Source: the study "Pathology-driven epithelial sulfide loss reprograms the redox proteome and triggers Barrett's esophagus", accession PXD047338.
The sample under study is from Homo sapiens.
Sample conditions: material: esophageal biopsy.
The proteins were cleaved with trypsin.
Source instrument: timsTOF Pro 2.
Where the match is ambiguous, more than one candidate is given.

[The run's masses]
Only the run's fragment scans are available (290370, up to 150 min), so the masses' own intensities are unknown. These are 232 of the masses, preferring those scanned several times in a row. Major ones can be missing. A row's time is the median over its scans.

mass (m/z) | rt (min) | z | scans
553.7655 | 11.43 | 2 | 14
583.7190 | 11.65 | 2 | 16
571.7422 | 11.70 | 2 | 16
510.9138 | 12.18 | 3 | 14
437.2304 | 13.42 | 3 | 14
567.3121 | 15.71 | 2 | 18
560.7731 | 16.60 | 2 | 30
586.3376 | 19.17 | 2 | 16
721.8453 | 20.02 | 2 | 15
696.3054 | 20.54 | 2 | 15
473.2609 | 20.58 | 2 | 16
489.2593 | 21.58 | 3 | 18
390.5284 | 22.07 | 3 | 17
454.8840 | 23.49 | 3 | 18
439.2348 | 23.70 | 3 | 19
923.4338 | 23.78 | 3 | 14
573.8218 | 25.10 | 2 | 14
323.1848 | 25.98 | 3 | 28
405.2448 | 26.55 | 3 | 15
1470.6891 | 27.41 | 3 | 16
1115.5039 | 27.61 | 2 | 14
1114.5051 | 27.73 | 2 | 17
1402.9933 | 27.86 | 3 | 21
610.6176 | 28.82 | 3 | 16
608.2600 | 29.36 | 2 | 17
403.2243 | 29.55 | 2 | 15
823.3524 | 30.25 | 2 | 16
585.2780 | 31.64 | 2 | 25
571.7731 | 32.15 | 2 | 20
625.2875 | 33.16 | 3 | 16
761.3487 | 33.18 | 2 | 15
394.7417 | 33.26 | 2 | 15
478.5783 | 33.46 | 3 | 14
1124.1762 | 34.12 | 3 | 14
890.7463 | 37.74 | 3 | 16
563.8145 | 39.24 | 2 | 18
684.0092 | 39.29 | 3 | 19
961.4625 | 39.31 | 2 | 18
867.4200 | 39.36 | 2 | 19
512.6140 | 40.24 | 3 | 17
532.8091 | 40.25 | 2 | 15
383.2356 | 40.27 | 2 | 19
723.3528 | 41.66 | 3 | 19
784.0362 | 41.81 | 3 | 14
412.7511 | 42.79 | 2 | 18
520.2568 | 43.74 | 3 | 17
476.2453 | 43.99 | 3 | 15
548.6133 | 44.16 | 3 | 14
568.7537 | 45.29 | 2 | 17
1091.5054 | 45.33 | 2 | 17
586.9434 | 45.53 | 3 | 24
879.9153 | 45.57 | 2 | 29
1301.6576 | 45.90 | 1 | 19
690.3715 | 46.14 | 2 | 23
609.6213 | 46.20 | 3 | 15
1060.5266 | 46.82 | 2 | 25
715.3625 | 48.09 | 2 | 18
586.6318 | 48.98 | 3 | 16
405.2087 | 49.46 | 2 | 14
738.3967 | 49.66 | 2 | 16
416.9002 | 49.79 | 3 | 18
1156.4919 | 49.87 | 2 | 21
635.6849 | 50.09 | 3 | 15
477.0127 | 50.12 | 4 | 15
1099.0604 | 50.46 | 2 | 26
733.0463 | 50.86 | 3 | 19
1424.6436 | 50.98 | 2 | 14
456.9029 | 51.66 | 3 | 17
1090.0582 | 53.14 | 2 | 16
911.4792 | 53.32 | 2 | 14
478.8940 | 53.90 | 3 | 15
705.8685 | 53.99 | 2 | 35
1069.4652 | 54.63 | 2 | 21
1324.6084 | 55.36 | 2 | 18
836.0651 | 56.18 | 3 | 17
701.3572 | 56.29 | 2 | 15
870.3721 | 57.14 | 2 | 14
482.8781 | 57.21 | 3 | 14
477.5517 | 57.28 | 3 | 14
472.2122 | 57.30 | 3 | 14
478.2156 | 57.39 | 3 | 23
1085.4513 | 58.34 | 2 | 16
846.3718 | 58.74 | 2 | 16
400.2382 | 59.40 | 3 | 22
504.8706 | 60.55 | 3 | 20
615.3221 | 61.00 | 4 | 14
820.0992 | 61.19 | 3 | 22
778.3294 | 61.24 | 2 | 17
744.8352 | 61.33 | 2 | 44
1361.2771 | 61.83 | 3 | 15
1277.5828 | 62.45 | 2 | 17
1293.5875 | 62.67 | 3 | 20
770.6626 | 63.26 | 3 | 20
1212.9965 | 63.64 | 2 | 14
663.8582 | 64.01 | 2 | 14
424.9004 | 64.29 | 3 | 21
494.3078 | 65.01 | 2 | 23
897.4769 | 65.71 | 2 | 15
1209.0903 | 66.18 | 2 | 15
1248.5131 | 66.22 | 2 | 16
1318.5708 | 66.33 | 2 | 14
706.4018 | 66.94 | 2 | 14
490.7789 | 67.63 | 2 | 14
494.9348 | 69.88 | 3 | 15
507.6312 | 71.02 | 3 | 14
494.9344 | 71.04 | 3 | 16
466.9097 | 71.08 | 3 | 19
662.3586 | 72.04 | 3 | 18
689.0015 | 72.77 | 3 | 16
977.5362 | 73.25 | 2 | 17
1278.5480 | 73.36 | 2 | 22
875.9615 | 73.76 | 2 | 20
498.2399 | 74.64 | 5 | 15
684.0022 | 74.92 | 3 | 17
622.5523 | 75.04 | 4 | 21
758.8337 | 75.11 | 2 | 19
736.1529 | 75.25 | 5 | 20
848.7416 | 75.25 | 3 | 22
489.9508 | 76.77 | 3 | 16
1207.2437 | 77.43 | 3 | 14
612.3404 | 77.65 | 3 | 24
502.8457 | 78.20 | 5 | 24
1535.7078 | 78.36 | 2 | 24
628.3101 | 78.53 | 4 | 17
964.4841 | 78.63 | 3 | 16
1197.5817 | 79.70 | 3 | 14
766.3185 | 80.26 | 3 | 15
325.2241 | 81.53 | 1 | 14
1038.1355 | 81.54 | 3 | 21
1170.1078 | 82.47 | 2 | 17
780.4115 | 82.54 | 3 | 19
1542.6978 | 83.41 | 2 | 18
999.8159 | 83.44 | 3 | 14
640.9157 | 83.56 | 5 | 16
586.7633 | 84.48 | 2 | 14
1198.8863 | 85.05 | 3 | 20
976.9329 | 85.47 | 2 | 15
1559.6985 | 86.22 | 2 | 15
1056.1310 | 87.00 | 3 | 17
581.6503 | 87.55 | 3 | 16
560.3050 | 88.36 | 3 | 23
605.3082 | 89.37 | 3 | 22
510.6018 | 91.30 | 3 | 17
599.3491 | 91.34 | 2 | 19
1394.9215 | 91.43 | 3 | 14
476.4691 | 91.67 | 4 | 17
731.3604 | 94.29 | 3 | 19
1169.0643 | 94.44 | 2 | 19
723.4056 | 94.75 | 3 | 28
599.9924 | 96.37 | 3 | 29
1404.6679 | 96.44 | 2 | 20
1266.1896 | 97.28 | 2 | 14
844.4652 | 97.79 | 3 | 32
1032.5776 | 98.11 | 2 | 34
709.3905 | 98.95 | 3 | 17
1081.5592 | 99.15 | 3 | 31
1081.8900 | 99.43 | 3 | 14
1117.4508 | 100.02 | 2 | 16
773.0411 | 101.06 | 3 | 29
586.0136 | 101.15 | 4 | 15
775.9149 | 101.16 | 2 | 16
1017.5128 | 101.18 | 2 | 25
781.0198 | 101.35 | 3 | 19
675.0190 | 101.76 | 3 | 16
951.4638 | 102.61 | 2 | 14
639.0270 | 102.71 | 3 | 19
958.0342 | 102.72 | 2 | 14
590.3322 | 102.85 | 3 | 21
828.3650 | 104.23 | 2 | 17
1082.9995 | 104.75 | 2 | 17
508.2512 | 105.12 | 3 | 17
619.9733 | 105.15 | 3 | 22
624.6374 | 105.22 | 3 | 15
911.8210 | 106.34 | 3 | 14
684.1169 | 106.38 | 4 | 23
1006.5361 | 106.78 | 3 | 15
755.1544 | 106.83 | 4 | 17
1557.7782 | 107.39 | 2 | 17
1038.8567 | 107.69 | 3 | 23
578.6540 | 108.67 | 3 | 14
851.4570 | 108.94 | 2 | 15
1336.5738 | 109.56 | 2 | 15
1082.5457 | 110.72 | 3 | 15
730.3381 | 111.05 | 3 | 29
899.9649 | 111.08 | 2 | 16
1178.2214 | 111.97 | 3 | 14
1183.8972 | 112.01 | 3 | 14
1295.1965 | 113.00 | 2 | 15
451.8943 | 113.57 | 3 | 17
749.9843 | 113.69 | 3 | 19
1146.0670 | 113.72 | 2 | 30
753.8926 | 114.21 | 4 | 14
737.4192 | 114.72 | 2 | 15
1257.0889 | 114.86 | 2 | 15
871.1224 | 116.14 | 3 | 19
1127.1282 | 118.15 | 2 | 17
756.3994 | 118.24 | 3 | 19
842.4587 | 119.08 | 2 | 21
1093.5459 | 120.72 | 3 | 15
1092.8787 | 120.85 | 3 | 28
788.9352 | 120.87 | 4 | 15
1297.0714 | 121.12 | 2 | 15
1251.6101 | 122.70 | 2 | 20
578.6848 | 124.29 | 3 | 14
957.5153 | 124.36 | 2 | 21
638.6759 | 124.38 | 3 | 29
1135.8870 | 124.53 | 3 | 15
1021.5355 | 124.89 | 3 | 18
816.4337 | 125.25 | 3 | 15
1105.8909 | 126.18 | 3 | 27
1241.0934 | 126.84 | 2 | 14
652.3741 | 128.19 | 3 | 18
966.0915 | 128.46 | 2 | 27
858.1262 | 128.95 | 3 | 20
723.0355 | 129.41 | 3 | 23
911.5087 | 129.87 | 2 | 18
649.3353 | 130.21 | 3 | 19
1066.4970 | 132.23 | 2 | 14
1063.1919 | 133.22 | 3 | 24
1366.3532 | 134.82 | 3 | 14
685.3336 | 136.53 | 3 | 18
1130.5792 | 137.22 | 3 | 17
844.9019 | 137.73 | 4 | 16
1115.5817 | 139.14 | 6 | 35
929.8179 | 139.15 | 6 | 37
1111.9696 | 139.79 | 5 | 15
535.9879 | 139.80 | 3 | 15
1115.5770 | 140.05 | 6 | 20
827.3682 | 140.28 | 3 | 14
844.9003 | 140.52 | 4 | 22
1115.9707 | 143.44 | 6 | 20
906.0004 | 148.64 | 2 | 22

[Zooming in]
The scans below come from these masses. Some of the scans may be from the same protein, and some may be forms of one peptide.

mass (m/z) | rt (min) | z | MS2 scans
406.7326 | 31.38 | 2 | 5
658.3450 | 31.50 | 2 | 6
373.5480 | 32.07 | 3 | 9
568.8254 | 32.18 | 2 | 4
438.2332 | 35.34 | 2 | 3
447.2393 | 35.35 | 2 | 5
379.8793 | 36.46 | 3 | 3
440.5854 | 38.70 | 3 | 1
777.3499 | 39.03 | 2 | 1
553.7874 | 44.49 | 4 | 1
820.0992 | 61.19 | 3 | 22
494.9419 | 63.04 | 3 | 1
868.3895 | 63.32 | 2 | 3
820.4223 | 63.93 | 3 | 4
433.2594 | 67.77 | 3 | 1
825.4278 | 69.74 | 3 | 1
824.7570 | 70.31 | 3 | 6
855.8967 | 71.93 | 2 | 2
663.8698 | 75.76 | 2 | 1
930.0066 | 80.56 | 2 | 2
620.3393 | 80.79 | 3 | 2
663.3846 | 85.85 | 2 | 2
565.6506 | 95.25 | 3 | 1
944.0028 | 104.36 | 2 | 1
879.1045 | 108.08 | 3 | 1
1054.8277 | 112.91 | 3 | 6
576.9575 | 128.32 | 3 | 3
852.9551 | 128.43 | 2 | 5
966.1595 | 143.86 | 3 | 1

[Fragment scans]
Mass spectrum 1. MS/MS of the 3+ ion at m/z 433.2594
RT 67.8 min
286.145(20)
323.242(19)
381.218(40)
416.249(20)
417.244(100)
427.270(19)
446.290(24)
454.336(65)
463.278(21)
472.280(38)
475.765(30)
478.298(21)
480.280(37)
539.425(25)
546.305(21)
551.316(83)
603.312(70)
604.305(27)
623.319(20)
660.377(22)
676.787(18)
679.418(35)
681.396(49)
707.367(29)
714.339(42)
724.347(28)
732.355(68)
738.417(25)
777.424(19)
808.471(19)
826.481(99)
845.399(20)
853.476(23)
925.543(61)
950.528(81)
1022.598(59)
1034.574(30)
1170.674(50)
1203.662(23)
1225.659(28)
Leading candidate: KFPVFKAVSFK
Confidence in the match: 98%
Peak assignments: 381.218 (y3); 480.280 (y4); 551.316 (y5); 679.418 (y6); 826.481 (y7); 925.543 (y8); 463.278 (y8(2+)); 1022.598 (y9); 808.471 (y7-H2O)

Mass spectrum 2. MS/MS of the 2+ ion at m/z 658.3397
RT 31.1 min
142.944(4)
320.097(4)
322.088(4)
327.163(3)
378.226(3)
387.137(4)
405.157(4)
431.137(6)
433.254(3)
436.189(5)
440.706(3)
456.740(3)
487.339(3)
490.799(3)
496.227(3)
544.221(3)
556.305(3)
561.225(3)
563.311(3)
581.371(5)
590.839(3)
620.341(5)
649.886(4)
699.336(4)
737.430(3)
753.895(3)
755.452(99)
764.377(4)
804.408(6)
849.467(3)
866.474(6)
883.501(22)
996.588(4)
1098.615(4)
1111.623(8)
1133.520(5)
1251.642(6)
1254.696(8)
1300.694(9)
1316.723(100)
Leading candidate: GM[Oxidation]DLQPGNALKR
Confidence in the match: 90%
Peak assignments: 487.339 (y4); 755.452 (y7); 378.226 (y7(2+)); 883.501 (y8); 996.588 (y9); 1111.623 (y10); 556.305 (y10(2+)); 320.097 (b3); 561.225 (b5); 866.474 (y8-NH3)

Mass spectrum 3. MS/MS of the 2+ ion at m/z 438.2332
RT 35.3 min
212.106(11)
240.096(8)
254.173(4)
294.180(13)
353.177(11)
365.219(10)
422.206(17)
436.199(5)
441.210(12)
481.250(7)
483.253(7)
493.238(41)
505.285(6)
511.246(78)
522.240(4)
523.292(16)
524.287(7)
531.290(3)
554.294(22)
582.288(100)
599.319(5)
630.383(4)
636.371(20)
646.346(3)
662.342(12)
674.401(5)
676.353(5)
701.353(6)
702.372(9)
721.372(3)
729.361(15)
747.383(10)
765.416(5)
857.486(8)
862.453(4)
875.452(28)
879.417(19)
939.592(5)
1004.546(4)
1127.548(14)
Leading candidate: QE[Dehydrated]ISAAFK
Confidence in the match: 65%
Peak assignments: 294.180 (y2); 365.219 (y3); 523.292 (y5); 636.371 (y6); 240.096 (b2); 353.177 (b3); 511.246 (b5); 582.288 (b6); 729.361 (b7); 505.285 (y5-H2O); 422.206 (b4-H2O); 493.238 (b5-H2O); 212.106 (a2); 483.253 (a5); 554.294 (a6)

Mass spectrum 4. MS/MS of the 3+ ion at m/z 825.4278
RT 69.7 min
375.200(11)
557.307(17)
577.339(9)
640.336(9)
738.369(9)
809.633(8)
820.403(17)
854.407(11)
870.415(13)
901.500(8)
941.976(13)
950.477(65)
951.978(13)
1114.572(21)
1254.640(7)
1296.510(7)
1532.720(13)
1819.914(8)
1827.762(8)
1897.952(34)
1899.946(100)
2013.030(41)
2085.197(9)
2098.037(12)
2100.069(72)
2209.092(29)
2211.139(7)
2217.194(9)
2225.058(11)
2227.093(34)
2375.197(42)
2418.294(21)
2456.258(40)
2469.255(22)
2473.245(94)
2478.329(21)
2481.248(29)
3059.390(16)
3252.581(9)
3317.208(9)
Leading candidate: VFQSLP[Oxidation]HENKPLTLSNYQTNK
Confidence in the match: 15%
Runners-up: VFQSLPHENKP[Oxidation]LTLSNYQTNK 15%; VFQSLPH[Oxidation]ENKPLTLSNYQTNK 10%
Peak assignments for the leading candidate: 854.407 (y7); 1899.946 (y16); 950.477 (y16(2+)); 2013.030 (y17); 2100.069 (y18); 1114.572 (y19(2+)); 2375.197 (y20); 375.200 (b3); 941.976 (y16-NH3(2+)); 557.307 (b5-H2O)

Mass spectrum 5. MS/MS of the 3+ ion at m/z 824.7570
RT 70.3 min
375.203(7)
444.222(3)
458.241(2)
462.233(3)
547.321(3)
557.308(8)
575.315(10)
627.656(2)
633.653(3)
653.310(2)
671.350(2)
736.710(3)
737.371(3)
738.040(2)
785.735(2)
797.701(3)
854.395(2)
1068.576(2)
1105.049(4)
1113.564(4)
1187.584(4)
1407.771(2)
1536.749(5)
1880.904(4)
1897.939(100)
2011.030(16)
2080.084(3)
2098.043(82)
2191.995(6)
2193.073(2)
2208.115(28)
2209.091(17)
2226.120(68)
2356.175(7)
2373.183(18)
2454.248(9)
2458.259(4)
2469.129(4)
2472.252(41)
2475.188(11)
Leading candidate: VFQSLPHE[Methyl]NKPLTLSNYQTNK
Confidence in the match: 25%
Runners-up: VFQSLPHENK[Methyl]PLTLSNYQTNK 10%
Peak assignments for the leading candidate: 653.310 (y5); 854.395 (y7); 1897.939 (y16); 2011.030 (y17); 2098.043 (y18); 2226.120 (y19); 1113.564 (y19(2+)); 2373.183 (y20); 375.203 (b3); 462.233 (b4); 575.315 (b5); 1880.904 (y16-NH3); 2080.084 (y18-H2O); 2208.115 (y19-H2O); 2209.091 (y19-NH3); 1105.049 (y19-NH3(2+)); 2356.175 (y20-NH3); 444.222 (b4-H2O); 557.308 (b5-H2O); 2472.252 (precursor)

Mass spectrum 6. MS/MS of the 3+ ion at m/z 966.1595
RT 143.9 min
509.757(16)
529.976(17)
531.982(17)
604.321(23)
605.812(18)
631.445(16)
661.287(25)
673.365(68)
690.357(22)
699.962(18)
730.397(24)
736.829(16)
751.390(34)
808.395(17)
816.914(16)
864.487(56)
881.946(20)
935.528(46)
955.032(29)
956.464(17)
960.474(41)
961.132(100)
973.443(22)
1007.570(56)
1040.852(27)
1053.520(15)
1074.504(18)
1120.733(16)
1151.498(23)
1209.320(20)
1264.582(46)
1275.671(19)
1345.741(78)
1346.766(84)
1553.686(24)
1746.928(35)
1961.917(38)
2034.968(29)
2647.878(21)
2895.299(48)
Leading candidate: SPIM[Oxidation]ADFSSQIRSNPELAALFESIQK isolated at M+1
Confidence in the match: 50%
Peak assignments: 604.321 (y5); 751.390 (y6); 864.487 (y7); 935.528 (y8); 1345.741 (y12); 673.365 (y12(2+)); 730.397 (y13(2+))

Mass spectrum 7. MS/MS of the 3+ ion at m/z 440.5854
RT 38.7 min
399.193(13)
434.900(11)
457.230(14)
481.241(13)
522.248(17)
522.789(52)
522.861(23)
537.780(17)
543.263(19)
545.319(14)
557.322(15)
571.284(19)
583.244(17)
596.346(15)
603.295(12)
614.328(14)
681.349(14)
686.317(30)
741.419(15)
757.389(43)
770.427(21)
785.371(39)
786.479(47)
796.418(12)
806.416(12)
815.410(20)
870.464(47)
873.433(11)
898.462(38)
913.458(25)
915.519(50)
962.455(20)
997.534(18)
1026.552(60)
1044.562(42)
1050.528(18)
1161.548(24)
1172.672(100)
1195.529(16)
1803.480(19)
Leading candidate: FKEEGVRDVLK
Confidence in the match: 99%
Peak assignments: 786.479 (y7); 915.519 (y8); 1044.562 (y9); 522.789 (y9(2+)); 1172.672 (y10); 481.241 (b8(2+)); 1026.552 (y9-H2O); 434.900 (precursor-NH3(3+))

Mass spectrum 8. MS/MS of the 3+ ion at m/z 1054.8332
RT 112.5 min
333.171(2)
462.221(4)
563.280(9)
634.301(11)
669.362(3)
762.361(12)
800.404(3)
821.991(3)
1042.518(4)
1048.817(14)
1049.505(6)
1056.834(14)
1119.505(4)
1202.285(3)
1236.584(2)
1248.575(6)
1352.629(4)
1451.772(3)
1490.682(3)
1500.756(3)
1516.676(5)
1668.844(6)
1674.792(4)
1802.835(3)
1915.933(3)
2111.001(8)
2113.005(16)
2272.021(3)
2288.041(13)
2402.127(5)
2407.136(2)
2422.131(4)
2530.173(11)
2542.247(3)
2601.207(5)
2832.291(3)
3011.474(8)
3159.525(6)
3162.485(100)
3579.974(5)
Leading candidate: EAVSQLQTDSEPKFHSESLSSNPSSFAPR
Confidence in the match: 60%
Peak assignments: 1049.505 (y10); 2407.136 (y22); 2288.041 (b21); 2402.127 (b22); 1048.817 (precursor-H2O(3+)); 3162.485 (precursor)
Further peaks fit a co-eluting peptide: ALEQQVEEM[Oxidation]KTQLEELEDELQATEDAK, 3+, precursor 1055.17. Ions: 462.221 (y4); 634.301 (y6); 762.361 (y7); 1490.682 (y13); 1915.933 (b16); 2530.173 (b21); 2601.207 (b22)

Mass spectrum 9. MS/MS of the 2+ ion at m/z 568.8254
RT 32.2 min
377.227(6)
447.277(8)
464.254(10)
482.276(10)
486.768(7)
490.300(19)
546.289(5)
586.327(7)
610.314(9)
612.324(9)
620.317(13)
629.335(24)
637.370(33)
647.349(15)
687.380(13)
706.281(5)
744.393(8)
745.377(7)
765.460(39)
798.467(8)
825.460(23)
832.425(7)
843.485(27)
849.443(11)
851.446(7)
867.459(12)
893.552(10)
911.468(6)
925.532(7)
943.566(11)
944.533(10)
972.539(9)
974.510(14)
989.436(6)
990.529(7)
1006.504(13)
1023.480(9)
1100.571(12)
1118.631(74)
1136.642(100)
Leading candidate: ENKKFPVFK
Confidence in the match: 99%
Peak assignments: 490.300 (y4); 637.370 (y5); 765.460 (y6); 893.552 (y7); 447.277 (y7(2+)); 647.349 (b5); 744.393 (b6); 843.485 (b7); 990.529 (b8); 482.276 (b4-H2O); 629.335 (b5-H2O); 825.460 (b7-H2O); 972.539 (b8-H2O); 486.768 (b8-H2O(2+)); 1136.642 (precursor)

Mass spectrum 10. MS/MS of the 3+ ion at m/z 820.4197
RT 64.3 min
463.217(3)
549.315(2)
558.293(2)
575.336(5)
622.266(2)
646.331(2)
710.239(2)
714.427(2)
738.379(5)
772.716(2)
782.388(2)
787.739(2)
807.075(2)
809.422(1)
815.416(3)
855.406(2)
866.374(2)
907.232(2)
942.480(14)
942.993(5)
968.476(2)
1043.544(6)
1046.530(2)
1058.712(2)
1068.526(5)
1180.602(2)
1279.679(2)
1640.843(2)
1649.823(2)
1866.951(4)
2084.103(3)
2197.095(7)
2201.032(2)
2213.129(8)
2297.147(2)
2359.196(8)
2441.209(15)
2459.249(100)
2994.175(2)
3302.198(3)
Leading candidate: VFQ[Deamidated]SLPHENKPLTLSNYQTNK
Confidence in the match: 65%
Runners-up: VFQSLPHENKPLTLSNYQTNK isolated at M+1 20%
Peak assignments for the leading candidate: 1068.526 (y9); 1649.823 (y14); 942.480 (y16(2+)); 2084.103 (y18); 2213.129 (y19); 1180.602 (y20(2+)); 463.217 (b4); 1866.951 (y16-NH3); 558.293 (b5-H2O); 738.379 (b13-NH3(2+)); 2459.249 (precursor)

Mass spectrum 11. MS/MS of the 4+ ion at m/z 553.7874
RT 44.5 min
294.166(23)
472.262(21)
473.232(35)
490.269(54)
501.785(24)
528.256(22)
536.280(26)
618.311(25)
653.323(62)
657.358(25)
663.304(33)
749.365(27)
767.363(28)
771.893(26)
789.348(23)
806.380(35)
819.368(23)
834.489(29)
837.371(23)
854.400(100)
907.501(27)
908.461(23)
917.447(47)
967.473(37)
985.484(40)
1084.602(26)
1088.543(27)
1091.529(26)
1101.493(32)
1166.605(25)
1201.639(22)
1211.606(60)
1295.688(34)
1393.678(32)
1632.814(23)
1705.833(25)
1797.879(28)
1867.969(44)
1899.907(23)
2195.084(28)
Leading candidate: QSLPHENKPLTLSNYQTNK
Confidence in the match: 90%
Peak assignments: 490.269 (y4); 653.323 (y5); 767.363 (y6); 854.400 (y7); 967.473 (y8); 806.380 (b7); 473.232 (y4-NH3); 749.365 (y6-H2O); 837.371 (y7-NH3); 1632.814 (y14-NH3); 789.348 (b7-NH3); 917.447 (b8-NH3); 771.893 (b14-NH3(2+)); 1705.833 (b15-NH3)

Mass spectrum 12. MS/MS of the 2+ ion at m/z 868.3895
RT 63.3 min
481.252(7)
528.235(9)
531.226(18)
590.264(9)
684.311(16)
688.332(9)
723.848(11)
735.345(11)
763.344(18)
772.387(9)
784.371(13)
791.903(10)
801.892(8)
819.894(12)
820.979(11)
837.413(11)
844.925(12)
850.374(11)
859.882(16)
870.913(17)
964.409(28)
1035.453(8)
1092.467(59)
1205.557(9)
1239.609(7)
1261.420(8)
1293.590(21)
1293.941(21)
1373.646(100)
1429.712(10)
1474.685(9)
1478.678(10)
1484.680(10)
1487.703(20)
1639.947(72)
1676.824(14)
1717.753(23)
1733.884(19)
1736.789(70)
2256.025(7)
Leading candidate: M[Oxidation]TNPAIQNDFSYYR
Confidence in the match: 99%
Peak assignments: 735.345 (y5); 850.374 (y6); 964.409 (y7); 1092.467 (y8); 1205.557 (y9); 1373.646 (y11); 1487.703 (y12); 531.226 (b5); 859.882 (precursor-NH3(2+))

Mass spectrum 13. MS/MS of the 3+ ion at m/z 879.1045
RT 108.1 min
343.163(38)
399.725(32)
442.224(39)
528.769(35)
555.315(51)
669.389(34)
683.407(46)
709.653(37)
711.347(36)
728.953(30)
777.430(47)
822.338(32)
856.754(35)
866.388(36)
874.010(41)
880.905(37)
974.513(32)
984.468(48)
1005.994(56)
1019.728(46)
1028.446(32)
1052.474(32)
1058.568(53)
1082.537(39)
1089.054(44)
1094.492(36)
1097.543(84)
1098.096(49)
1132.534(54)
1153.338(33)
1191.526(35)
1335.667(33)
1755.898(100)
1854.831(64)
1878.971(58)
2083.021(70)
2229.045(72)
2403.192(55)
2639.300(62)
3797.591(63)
Leading candidate: VDQVIILYSGDKIYDDYYPDLK
Confidence in the match: 90%
Peak assignments: 1028.446 (y8); 1191.526 (y9); 1854.831 (y15); 984.468 (y16(2+)); 1097.543 (y18(2+)); 343.163 (b3); 442.224 (b4); 555.315 (b5); 1082.537 (b18(2+)); 1089.054 (y18-NH3(2+)); 2403.192 (y20-H2O)

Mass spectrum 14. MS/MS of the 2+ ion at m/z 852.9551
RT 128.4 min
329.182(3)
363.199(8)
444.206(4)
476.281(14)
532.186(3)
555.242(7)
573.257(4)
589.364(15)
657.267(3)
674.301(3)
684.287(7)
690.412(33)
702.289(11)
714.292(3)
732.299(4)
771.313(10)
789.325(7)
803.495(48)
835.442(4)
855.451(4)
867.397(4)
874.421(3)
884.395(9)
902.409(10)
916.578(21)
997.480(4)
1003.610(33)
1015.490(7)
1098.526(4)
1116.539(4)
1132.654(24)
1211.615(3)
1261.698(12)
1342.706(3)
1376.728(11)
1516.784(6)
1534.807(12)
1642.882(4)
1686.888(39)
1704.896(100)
Leading candidate: GLGTDEESILTLLTSR
Confidence in the match: 99%
Peak assignments: 363.199 (y3); 476.281 (y4); 589.364 (y5); 690.412 (y6); 803.495 (y7); 916.578 (y8); 1003.610 (y9); 1132.654 (y10); 1261.698 (y11); 1376.728 (y12); 1534.807 (y14); 329.182 (b4); 444.206 (b5); 573.257 (b6); 702.289 (b7); 789.325 (b8); 902.409 (b9); 1015.490 (b10); 1116.539 (b11); 1342.706 (b13); 1516.784 (y14-H2O); 555.242 (b6-H2O); 684.287 (b7-H2O); 771.313 (b8-H2O); 884.395 (b9-H2O); 997.480 (b10-H2O); 1098.526 (b11-H2O); 1211.615 (b12-H2O); 674.301 (a7); 1704.896 (precursor)

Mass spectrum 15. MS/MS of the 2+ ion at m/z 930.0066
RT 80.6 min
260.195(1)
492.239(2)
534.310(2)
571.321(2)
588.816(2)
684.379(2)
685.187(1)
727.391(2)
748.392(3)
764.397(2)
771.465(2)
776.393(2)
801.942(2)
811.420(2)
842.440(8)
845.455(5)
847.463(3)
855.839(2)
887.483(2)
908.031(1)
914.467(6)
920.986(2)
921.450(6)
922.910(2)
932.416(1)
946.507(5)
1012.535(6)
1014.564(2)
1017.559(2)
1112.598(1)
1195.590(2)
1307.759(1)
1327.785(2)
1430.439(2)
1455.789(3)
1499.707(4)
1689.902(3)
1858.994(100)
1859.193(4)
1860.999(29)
Leading candidate: AVSFKSQVVAGTNYFIK
Confidence in the match: 90%
Peak assignments: 260.195 (y2); 684.379 (y5); 842.440 (y7); 1012.535 (y9); 748.392 (b7); 847.463 (b8); 1017.559 (b10); 920.986 (precursor-H2O(2+)); 1858.994 (precursor)

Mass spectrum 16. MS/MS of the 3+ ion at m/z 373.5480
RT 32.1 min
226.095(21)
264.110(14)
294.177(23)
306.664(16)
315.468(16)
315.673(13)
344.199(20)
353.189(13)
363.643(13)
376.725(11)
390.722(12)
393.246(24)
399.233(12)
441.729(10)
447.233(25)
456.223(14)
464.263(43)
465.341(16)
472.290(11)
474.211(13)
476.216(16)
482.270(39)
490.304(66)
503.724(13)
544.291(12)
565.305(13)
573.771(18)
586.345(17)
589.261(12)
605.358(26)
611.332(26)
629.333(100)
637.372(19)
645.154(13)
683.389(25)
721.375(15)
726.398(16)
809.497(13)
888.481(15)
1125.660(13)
Compared with scan 9, this peptide measures about 18.01 Da lighter. Shared peaks include that scan's y4 and y5. Moved by the same mass: scan 9's b5 to 629.333.
Leading candidate: [Glu->pyro-Glu]-ENKKFPVFK
Confidence in the match: 50%
Peak assignments: 294.177 (y2); 393.246 (y3); 490.304 (y4); 637.372 (y5); 482.270 (b4); 629.333 (b5); 726.398 (b6); 472.290 (y4-H2O); 464.263 (b4-H2O); 611.332 (b5-H2O); 306.664 (b5-NH3(2+))

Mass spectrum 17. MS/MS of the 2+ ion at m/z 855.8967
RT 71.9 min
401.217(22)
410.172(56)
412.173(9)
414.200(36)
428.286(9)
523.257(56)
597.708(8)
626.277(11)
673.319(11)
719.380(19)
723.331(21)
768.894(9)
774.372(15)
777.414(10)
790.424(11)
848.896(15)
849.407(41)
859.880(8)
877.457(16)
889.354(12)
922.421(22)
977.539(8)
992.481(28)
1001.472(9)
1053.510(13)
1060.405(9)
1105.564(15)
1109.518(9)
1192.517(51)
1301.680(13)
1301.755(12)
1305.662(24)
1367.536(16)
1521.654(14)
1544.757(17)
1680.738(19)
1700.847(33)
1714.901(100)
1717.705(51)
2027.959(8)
Leading candidate: no confident match

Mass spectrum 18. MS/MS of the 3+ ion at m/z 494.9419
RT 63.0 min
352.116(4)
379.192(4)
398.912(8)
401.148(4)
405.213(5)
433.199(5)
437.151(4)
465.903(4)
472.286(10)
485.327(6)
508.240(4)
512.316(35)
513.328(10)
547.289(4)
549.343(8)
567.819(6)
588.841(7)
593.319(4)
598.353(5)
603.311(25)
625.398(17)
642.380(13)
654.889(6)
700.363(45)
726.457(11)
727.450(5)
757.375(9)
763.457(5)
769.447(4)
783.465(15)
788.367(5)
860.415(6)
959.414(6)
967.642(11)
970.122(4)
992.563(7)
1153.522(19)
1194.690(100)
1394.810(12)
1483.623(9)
Leading candidate: RELLLTGPGLEER
Confidence in the match: 99%
Peak assignments: 433.199 (y3); 603.311 (y5); 700.363 (y6); 757.375 (y7); 379.192 (y7(2+)); 512.316 (b4); 625.398 (b5); 726.457 (b6); 783.465 (b7)

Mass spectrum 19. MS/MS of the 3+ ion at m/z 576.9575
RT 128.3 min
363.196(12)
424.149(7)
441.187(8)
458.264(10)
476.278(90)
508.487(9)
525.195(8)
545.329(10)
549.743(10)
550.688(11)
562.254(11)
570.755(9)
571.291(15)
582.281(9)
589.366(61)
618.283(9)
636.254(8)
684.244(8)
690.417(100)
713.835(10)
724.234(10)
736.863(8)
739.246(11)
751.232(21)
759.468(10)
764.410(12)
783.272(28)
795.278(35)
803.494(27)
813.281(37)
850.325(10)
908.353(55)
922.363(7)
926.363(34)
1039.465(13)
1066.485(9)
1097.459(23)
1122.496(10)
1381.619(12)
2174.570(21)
Leading candidate: GLGTDEESILTLLTSR, carrying an aluminium ion in place of three protons (+23.958 Da) at an undetermined site
Confidence in the match: 40%
Peak assignments: 363.196 (y3); 476.278 (y4); 589.366 (y5); 690.417 (y6); 803.494 (y7); 813.281 (b8); 926.363 (b9); 1039.465 (b10); 458.264 (y4-H2O); 795.278 (b8-H2O); 908.353 (b9-H2O); 1122.496 (b11-H2O); 571.291 (precursor-NH3(3+))

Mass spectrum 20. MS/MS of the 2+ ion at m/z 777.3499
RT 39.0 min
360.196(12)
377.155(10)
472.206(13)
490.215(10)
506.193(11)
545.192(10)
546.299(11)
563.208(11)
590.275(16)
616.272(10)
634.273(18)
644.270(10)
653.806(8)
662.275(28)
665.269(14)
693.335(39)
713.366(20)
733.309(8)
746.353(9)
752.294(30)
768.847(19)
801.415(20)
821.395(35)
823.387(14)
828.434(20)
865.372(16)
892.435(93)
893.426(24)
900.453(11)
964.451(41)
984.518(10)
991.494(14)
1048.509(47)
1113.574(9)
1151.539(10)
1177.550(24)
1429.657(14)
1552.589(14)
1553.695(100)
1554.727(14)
Leading candidate: GW[Trp->Kynurenin]EEGVAQM[Oxidation]SVGQR
Confidence in the match: 85%
Peak assignments: 360.196 (y3); 546.299 (y5); 693.335 (y6); 821.395 (y7); 892.435 (y8); 991.494 (y9); 1048.509 (y10); 1177.550 (y11); 653.806 (y12(2+)); 506.193 (b4); 563.208 (b5); 662.275 (b6); 733.309 (b7); 828.434 (y8-CH4SO); 984.518 (y10-CH4SO); 545.192 (b5-H2O); 644.270 (b6-H2O); 768.847 (precursor-NH3(2+)); 1553.695 (precursor)

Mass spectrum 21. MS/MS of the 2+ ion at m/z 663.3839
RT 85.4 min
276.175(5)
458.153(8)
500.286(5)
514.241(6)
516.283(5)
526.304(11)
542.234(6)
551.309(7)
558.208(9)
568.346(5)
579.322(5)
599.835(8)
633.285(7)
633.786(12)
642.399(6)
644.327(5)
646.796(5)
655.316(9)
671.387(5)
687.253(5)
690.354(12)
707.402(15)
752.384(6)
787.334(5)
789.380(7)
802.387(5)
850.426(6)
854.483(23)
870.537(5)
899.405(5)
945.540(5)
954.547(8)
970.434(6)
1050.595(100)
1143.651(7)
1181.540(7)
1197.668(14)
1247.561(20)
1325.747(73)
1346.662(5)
Compared with scan 1, this peptide measures about 28.00 Da heavier. The peaks in common include that scan's y5. Moved by the same mass: scan 1's y6 to 707.402, y7 to 854.483, y9 to 1050.595.
Leading candidate: KFPVFK[Formyl]AVSFK
Confidence in the match: 85%
Peak assignments: 551.309 (y5); 707.402 (y6); 854.483 (y7); 1050.595 (y9); 1197.668 (y10); 276.175 (b2); 945.540 (b8); 500.286 (PVFK[Formyl] internal)

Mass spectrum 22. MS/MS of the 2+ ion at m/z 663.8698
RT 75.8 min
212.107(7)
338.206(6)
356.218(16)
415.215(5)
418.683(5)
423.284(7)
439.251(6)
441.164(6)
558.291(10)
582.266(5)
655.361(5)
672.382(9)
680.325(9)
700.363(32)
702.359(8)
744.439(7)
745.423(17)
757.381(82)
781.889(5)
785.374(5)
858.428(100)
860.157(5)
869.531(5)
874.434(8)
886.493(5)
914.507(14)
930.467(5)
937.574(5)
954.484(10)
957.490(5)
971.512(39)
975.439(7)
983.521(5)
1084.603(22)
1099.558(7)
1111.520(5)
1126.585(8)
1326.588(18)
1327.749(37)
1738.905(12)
Leading candidate: ELLLTGPGLEER
Confidence in the match: 90%
Peak assignments: 700.363 (y6); 757.381 (y7); 858.428 (y8); 971.512 (y9); 1084.603 (y10); 356.218 (b3); 954.484 (y9-NH3); 338.206 (b3-H2O); 655.361 (precursor-NH3(2+))

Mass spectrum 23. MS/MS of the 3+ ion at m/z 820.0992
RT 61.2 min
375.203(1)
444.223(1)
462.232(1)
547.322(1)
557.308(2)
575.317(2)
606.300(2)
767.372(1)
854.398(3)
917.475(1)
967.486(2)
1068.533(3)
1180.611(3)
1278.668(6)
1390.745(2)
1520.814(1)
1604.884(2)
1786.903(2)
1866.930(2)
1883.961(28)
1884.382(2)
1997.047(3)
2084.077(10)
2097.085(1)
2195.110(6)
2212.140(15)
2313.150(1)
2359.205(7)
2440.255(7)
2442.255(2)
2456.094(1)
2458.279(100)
Against scan 11, this peptide measures about 246.16 Da heavier. Recurring here: scan 11's y6, y7 and y8.
Leading candidate: VFQSLPHENKPLTLSNYQTNK
Confidence in the match: 99%
Peak assignments: 767.372 (y6); 854.398 (y7); 967.486 (y8); 1068.533 (y9); 1278.668 (y11); 1520.814 (y13); 1786.903 (y15); 1883.961 (y16); 1997.047 (y17); 2084.077 (y18); 2212.140 (y19); 2359.205 (y20); 375.203 (b3); 462.232 (b4); 575.317 (b5); 1180.611 (b10); 1390.745 (b12); 1604.884 (b14); 2097.085 (b18); 1866.930 (y16-NH3); 2195.110 (y19-NH3); 444.223 (b4-H2O); 557.308 (b5-H2O); 547.322 (a5); 2458.279 (precursor); 606.300 (PHENK internal)

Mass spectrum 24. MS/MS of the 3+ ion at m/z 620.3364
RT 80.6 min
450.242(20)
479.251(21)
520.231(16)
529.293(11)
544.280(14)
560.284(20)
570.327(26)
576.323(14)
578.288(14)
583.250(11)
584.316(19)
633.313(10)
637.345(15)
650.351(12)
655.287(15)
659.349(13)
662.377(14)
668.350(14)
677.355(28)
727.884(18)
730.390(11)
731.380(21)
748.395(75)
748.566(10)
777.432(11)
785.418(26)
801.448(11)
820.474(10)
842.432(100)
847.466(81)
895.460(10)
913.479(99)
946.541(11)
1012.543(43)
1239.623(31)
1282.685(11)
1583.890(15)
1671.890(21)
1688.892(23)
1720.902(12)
The same neutral mass as scan 15, in a different charge state and at about the same time. Shared peaks include scan 15's b7, b8, y7 and y9.
Leading candidate: AVSFKSQVVAGTNYFIK
Confidence in the match: 99%
Peak assignments: 570.327 (y4); 785.418 (y6); 842.432 (y7); 913.479 (y8); 1012.543 (y9); 801.448 (y14(2+)); 1688.892 (y15); 748.395 (b7); 847.466 (b8); 946.541 (b9); 895.460 (y8-H2O); 1671.890 (y15-NH3); 730.390 (b7-H2O); 731.380 (b7-NH3); 529.293 (b11-NH3(2+))

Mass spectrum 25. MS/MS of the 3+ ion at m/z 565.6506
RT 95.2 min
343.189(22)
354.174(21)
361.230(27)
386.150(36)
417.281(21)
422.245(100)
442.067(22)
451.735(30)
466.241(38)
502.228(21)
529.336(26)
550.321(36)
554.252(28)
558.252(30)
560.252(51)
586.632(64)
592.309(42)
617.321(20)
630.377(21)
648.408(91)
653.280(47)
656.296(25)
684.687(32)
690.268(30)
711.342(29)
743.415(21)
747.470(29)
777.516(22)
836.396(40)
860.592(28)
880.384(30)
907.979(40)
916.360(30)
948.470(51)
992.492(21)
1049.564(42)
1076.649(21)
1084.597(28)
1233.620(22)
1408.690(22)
Leading candidate: FKSQTDQLVLIFAGK
Confidence in the match: 90%
Peak assignments: 422.245 (y4); 648.408 (y6); 747.470 (y7); 592.309 (b5); 354.174 (b6(2+)); 948.470 (b8)

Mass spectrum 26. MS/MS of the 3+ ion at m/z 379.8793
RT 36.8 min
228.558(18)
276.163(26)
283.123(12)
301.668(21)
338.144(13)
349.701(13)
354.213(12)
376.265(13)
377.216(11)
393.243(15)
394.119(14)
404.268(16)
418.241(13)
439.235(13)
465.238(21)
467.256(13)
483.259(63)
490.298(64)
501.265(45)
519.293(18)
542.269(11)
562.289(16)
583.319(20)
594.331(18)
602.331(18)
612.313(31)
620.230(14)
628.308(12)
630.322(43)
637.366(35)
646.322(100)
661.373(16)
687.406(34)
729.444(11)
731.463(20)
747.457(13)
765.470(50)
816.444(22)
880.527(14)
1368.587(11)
Relative to scan 9, this peptide measures about 0.98 Da heavier. Recurring here: scan 9's y4, y5 and y6.
Leading candidate: EN[Deamidated]KKFPVFK
Confidence in the match: 95%
Peak assignments: 393.243 (y3); 490.298 (y4); 637.366 (y5); 765.470 (y6); 501.265 (b4); 483.259 (b4-H2O); 630.322 (b5-H2O)

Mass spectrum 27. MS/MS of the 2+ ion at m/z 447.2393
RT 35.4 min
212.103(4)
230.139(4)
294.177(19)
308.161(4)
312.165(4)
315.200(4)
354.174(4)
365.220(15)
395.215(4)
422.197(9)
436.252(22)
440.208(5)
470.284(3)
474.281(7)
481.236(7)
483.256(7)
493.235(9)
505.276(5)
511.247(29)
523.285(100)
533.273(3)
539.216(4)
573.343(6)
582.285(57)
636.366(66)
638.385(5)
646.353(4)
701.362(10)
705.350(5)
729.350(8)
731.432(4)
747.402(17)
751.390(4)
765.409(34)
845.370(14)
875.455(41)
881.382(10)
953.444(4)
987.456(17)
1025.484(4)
Leading candidate: QEISAAFK
Confidence in the match: 99%
Peak assignments: 294.177 (y2); 365.220 (y3); 436.252 (y4); 523.285 (y5); 636.366 (y6); 765.409 (y7); 505.276 (y5-H2O); 747.402 (y7-H2O); 440.208 (b4-H2O); 511.247 (b5-H2O); 582.285 (b6-H2O); 729.350 (b7-H2O)

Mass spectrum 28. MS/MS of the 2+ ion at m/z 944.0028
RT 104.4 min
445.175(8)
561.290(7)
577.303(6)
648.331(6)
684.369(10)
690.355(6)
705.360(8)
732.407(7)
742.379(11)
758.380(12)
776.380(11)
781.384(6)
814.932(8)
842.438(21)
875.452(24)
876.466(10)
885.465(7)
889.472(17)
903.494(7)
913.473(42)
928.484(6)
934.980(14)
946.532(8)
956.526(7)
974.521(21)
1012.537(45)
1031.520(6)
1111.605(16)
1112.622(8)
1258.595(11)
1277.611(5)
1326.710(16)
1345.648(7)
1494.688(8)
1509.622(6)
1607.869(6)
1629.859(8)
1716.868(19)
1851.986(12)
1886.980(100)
Relative to scan 15, the neutral mass is about 27.99 Da heavier. The peaks in common include scan 15's y5, y7 and y9. Shifted by that mass: that scan's b7 to 776.380, b8 to 875.452.
Leading candidate: AVSFK[Formyl]SQVVAGTNYFIK
Confidence in the match: 90%
Peak assignments: 684.369 (y5); 842.438 (y7); 913.473 (y8); 1012.537 (y9); 1111.605 (y10); 1326.710 (y12); 1629.859 (y14); 1716.868 (y15); 561.290 (b5); 648.331 (b6); 776.380 (b7); 875.452 (b8); 974.521 (b9); 758.380 (b7-H2O); 956.526 (b9-H2O); 946.532 (a9); 934.980 (precursor-H2O(2+)); 1886.980 (precursor)

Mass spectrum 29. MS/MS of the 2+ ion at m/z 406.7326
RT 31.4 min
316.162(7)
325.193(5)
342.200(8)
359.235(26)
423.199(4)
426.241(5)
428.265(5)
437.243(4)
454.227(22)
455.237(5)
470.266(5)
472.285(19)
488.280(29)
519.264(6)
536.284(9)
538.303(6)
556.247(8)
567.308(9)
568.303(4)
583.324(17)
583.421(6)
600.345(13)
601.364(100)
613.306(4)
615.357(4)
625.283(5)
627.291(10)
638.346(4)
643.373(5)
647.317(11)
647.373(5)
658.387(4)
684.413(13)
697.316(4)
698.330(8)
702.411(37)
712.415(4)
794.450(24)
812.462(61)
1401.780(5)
Leading candidate: QT[Dehydrated]LELAR
Confidence in the match: 25%
Runners-up: QT[Dehydrated]LEIAR 25%
Peak assignments for the leading candidate: 359.235 (y3); 488.280 (y4); 601.364 (y5); 684.413 (y6); 454.227 (b4); 567.308 (b5); 638.346 (b6); 470.266 (y4-H2O); 812.462 (precursor)

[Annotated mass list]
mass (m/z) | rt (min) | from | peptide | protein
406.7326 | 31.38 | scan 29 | QT[Dehydrated]LELAR (only a guess) | UBQLN2 (or a close relative), if the peptide is right
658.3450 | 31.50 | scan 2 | GM[Oxidation]DLQPGNALKR | LRRC47
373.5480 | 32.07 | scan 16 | [Glu->pyro-Glu]-ENKKFPVFK (uncertain) | CSTB, if the peptide is right
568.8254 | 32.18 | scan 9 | ENKKFPVFK | CSTB
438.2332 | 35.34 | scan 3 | QE[Dehydrated]ISAAFK (uncertain) | ANXA5, if the peptide is right
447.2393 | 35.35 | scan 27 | QEISAAFK | ANXA5
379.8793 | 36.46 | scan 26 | EN[Deamidated]KKFPVFK | CSTB
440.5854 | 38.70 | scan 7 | FKEEGVRDVLK | IARS1
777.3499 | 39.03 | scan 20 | GW[Trp->Kynurenin]EEGVAQM[Oxidation]SVGQR | FKBP1A
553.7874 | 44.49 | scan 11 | QSLPHENKPLTLSNYQTNK | CSTB
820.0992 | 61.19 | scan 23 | VFQSLPHENKPLTLSNYQTNK | CSTB
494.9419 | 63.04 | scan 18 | RELLLTGPGLEER | LRRC47
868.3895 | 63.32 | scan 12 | M[Oxidation]TNPAIQNDFSYYR | CYRIB
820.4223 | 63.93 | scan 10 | VFQ[Deamidated]SLPHENKPLTLSNYQTNK (uncertain) | CSTB
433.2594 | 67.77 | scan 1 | KFPVFKAVSFK | CSTB
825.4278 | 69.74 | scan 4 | VFQSLP[Oxidation]HENKPLTLSNYQTNK (only a guess) | CSTB, if the peptide is right
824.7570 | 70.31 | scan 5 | VFQSLPHE[Methyl]NKPLTLSNYQTNK (only a guess) | CSTB, if the peptide is right
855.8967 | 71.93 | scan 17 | no label | -
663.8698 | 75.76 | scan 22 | ELLLTGPGLEER | LRRC47
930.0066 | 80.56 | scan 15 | AVSFKSQVVAGTNYFIK | CSTB
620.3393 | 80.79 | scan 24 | AVSFKSQVVAGTNYFIK | CSTB
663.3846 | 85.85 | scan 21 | KFPVFK[Formyl]AVSFK | CSTB
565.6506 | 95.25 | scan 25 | FKSQTDQLVLIFAGK | UBQLN2
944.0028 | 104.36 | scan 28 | AVSFK[Formyl]SQVVAGTNYFIK | CSTB
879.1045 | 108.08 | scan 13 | VDQVIILYSGDKIYDDYYPDLK | CXADR
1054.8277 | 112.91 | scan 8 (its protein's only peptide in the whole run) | EAVSQLQTDSEPKFHSESLSSNPSSFAPR (uncertain) | ACRBP, if the peptide is right (rests on one peptide)
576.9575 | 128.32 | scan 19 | GLGTDEESILTLLTSR with an aluminium ion in place of three protons (+23.958 Da) (unlocalised) (only a guess) | ANXA5, if the peptide is right
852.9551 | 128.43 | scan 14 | GLGTDEESILTLLTSR | ANXA5
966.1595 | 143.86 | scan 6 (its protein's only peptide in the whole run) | SPIM[Oxidation]ADFSSQIRSNPELAALFESIQK isolated at M+1 (uncertain) | CAND2, if the peptide is right (rests on one peptide)

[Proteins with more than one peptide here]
- Scans 1, 9, 10, 11, 15, 21, 23, 24, 26 and 28: 5 peptides of Cystatin-B (CSTB, P04080). These scans cover residues 31-56 and 69-89 of its 98 residues. Scans 4, 5 and 16 may belong here too.
- Scans 2, 18 and 22: 3 peptides of Leucine-rich repeat-containing protein 47 (LRRC47, Q8N1G4). These scans cover residues 22-34 and 343-354 of its 583 residues.
- Scans 14 and 27: 2 peptides of Annexin A5 (ANXA5, P08758). These scans cover residues 30-45 and 51-58 of its 320 residues. Scans 3 and 19 may belong here too.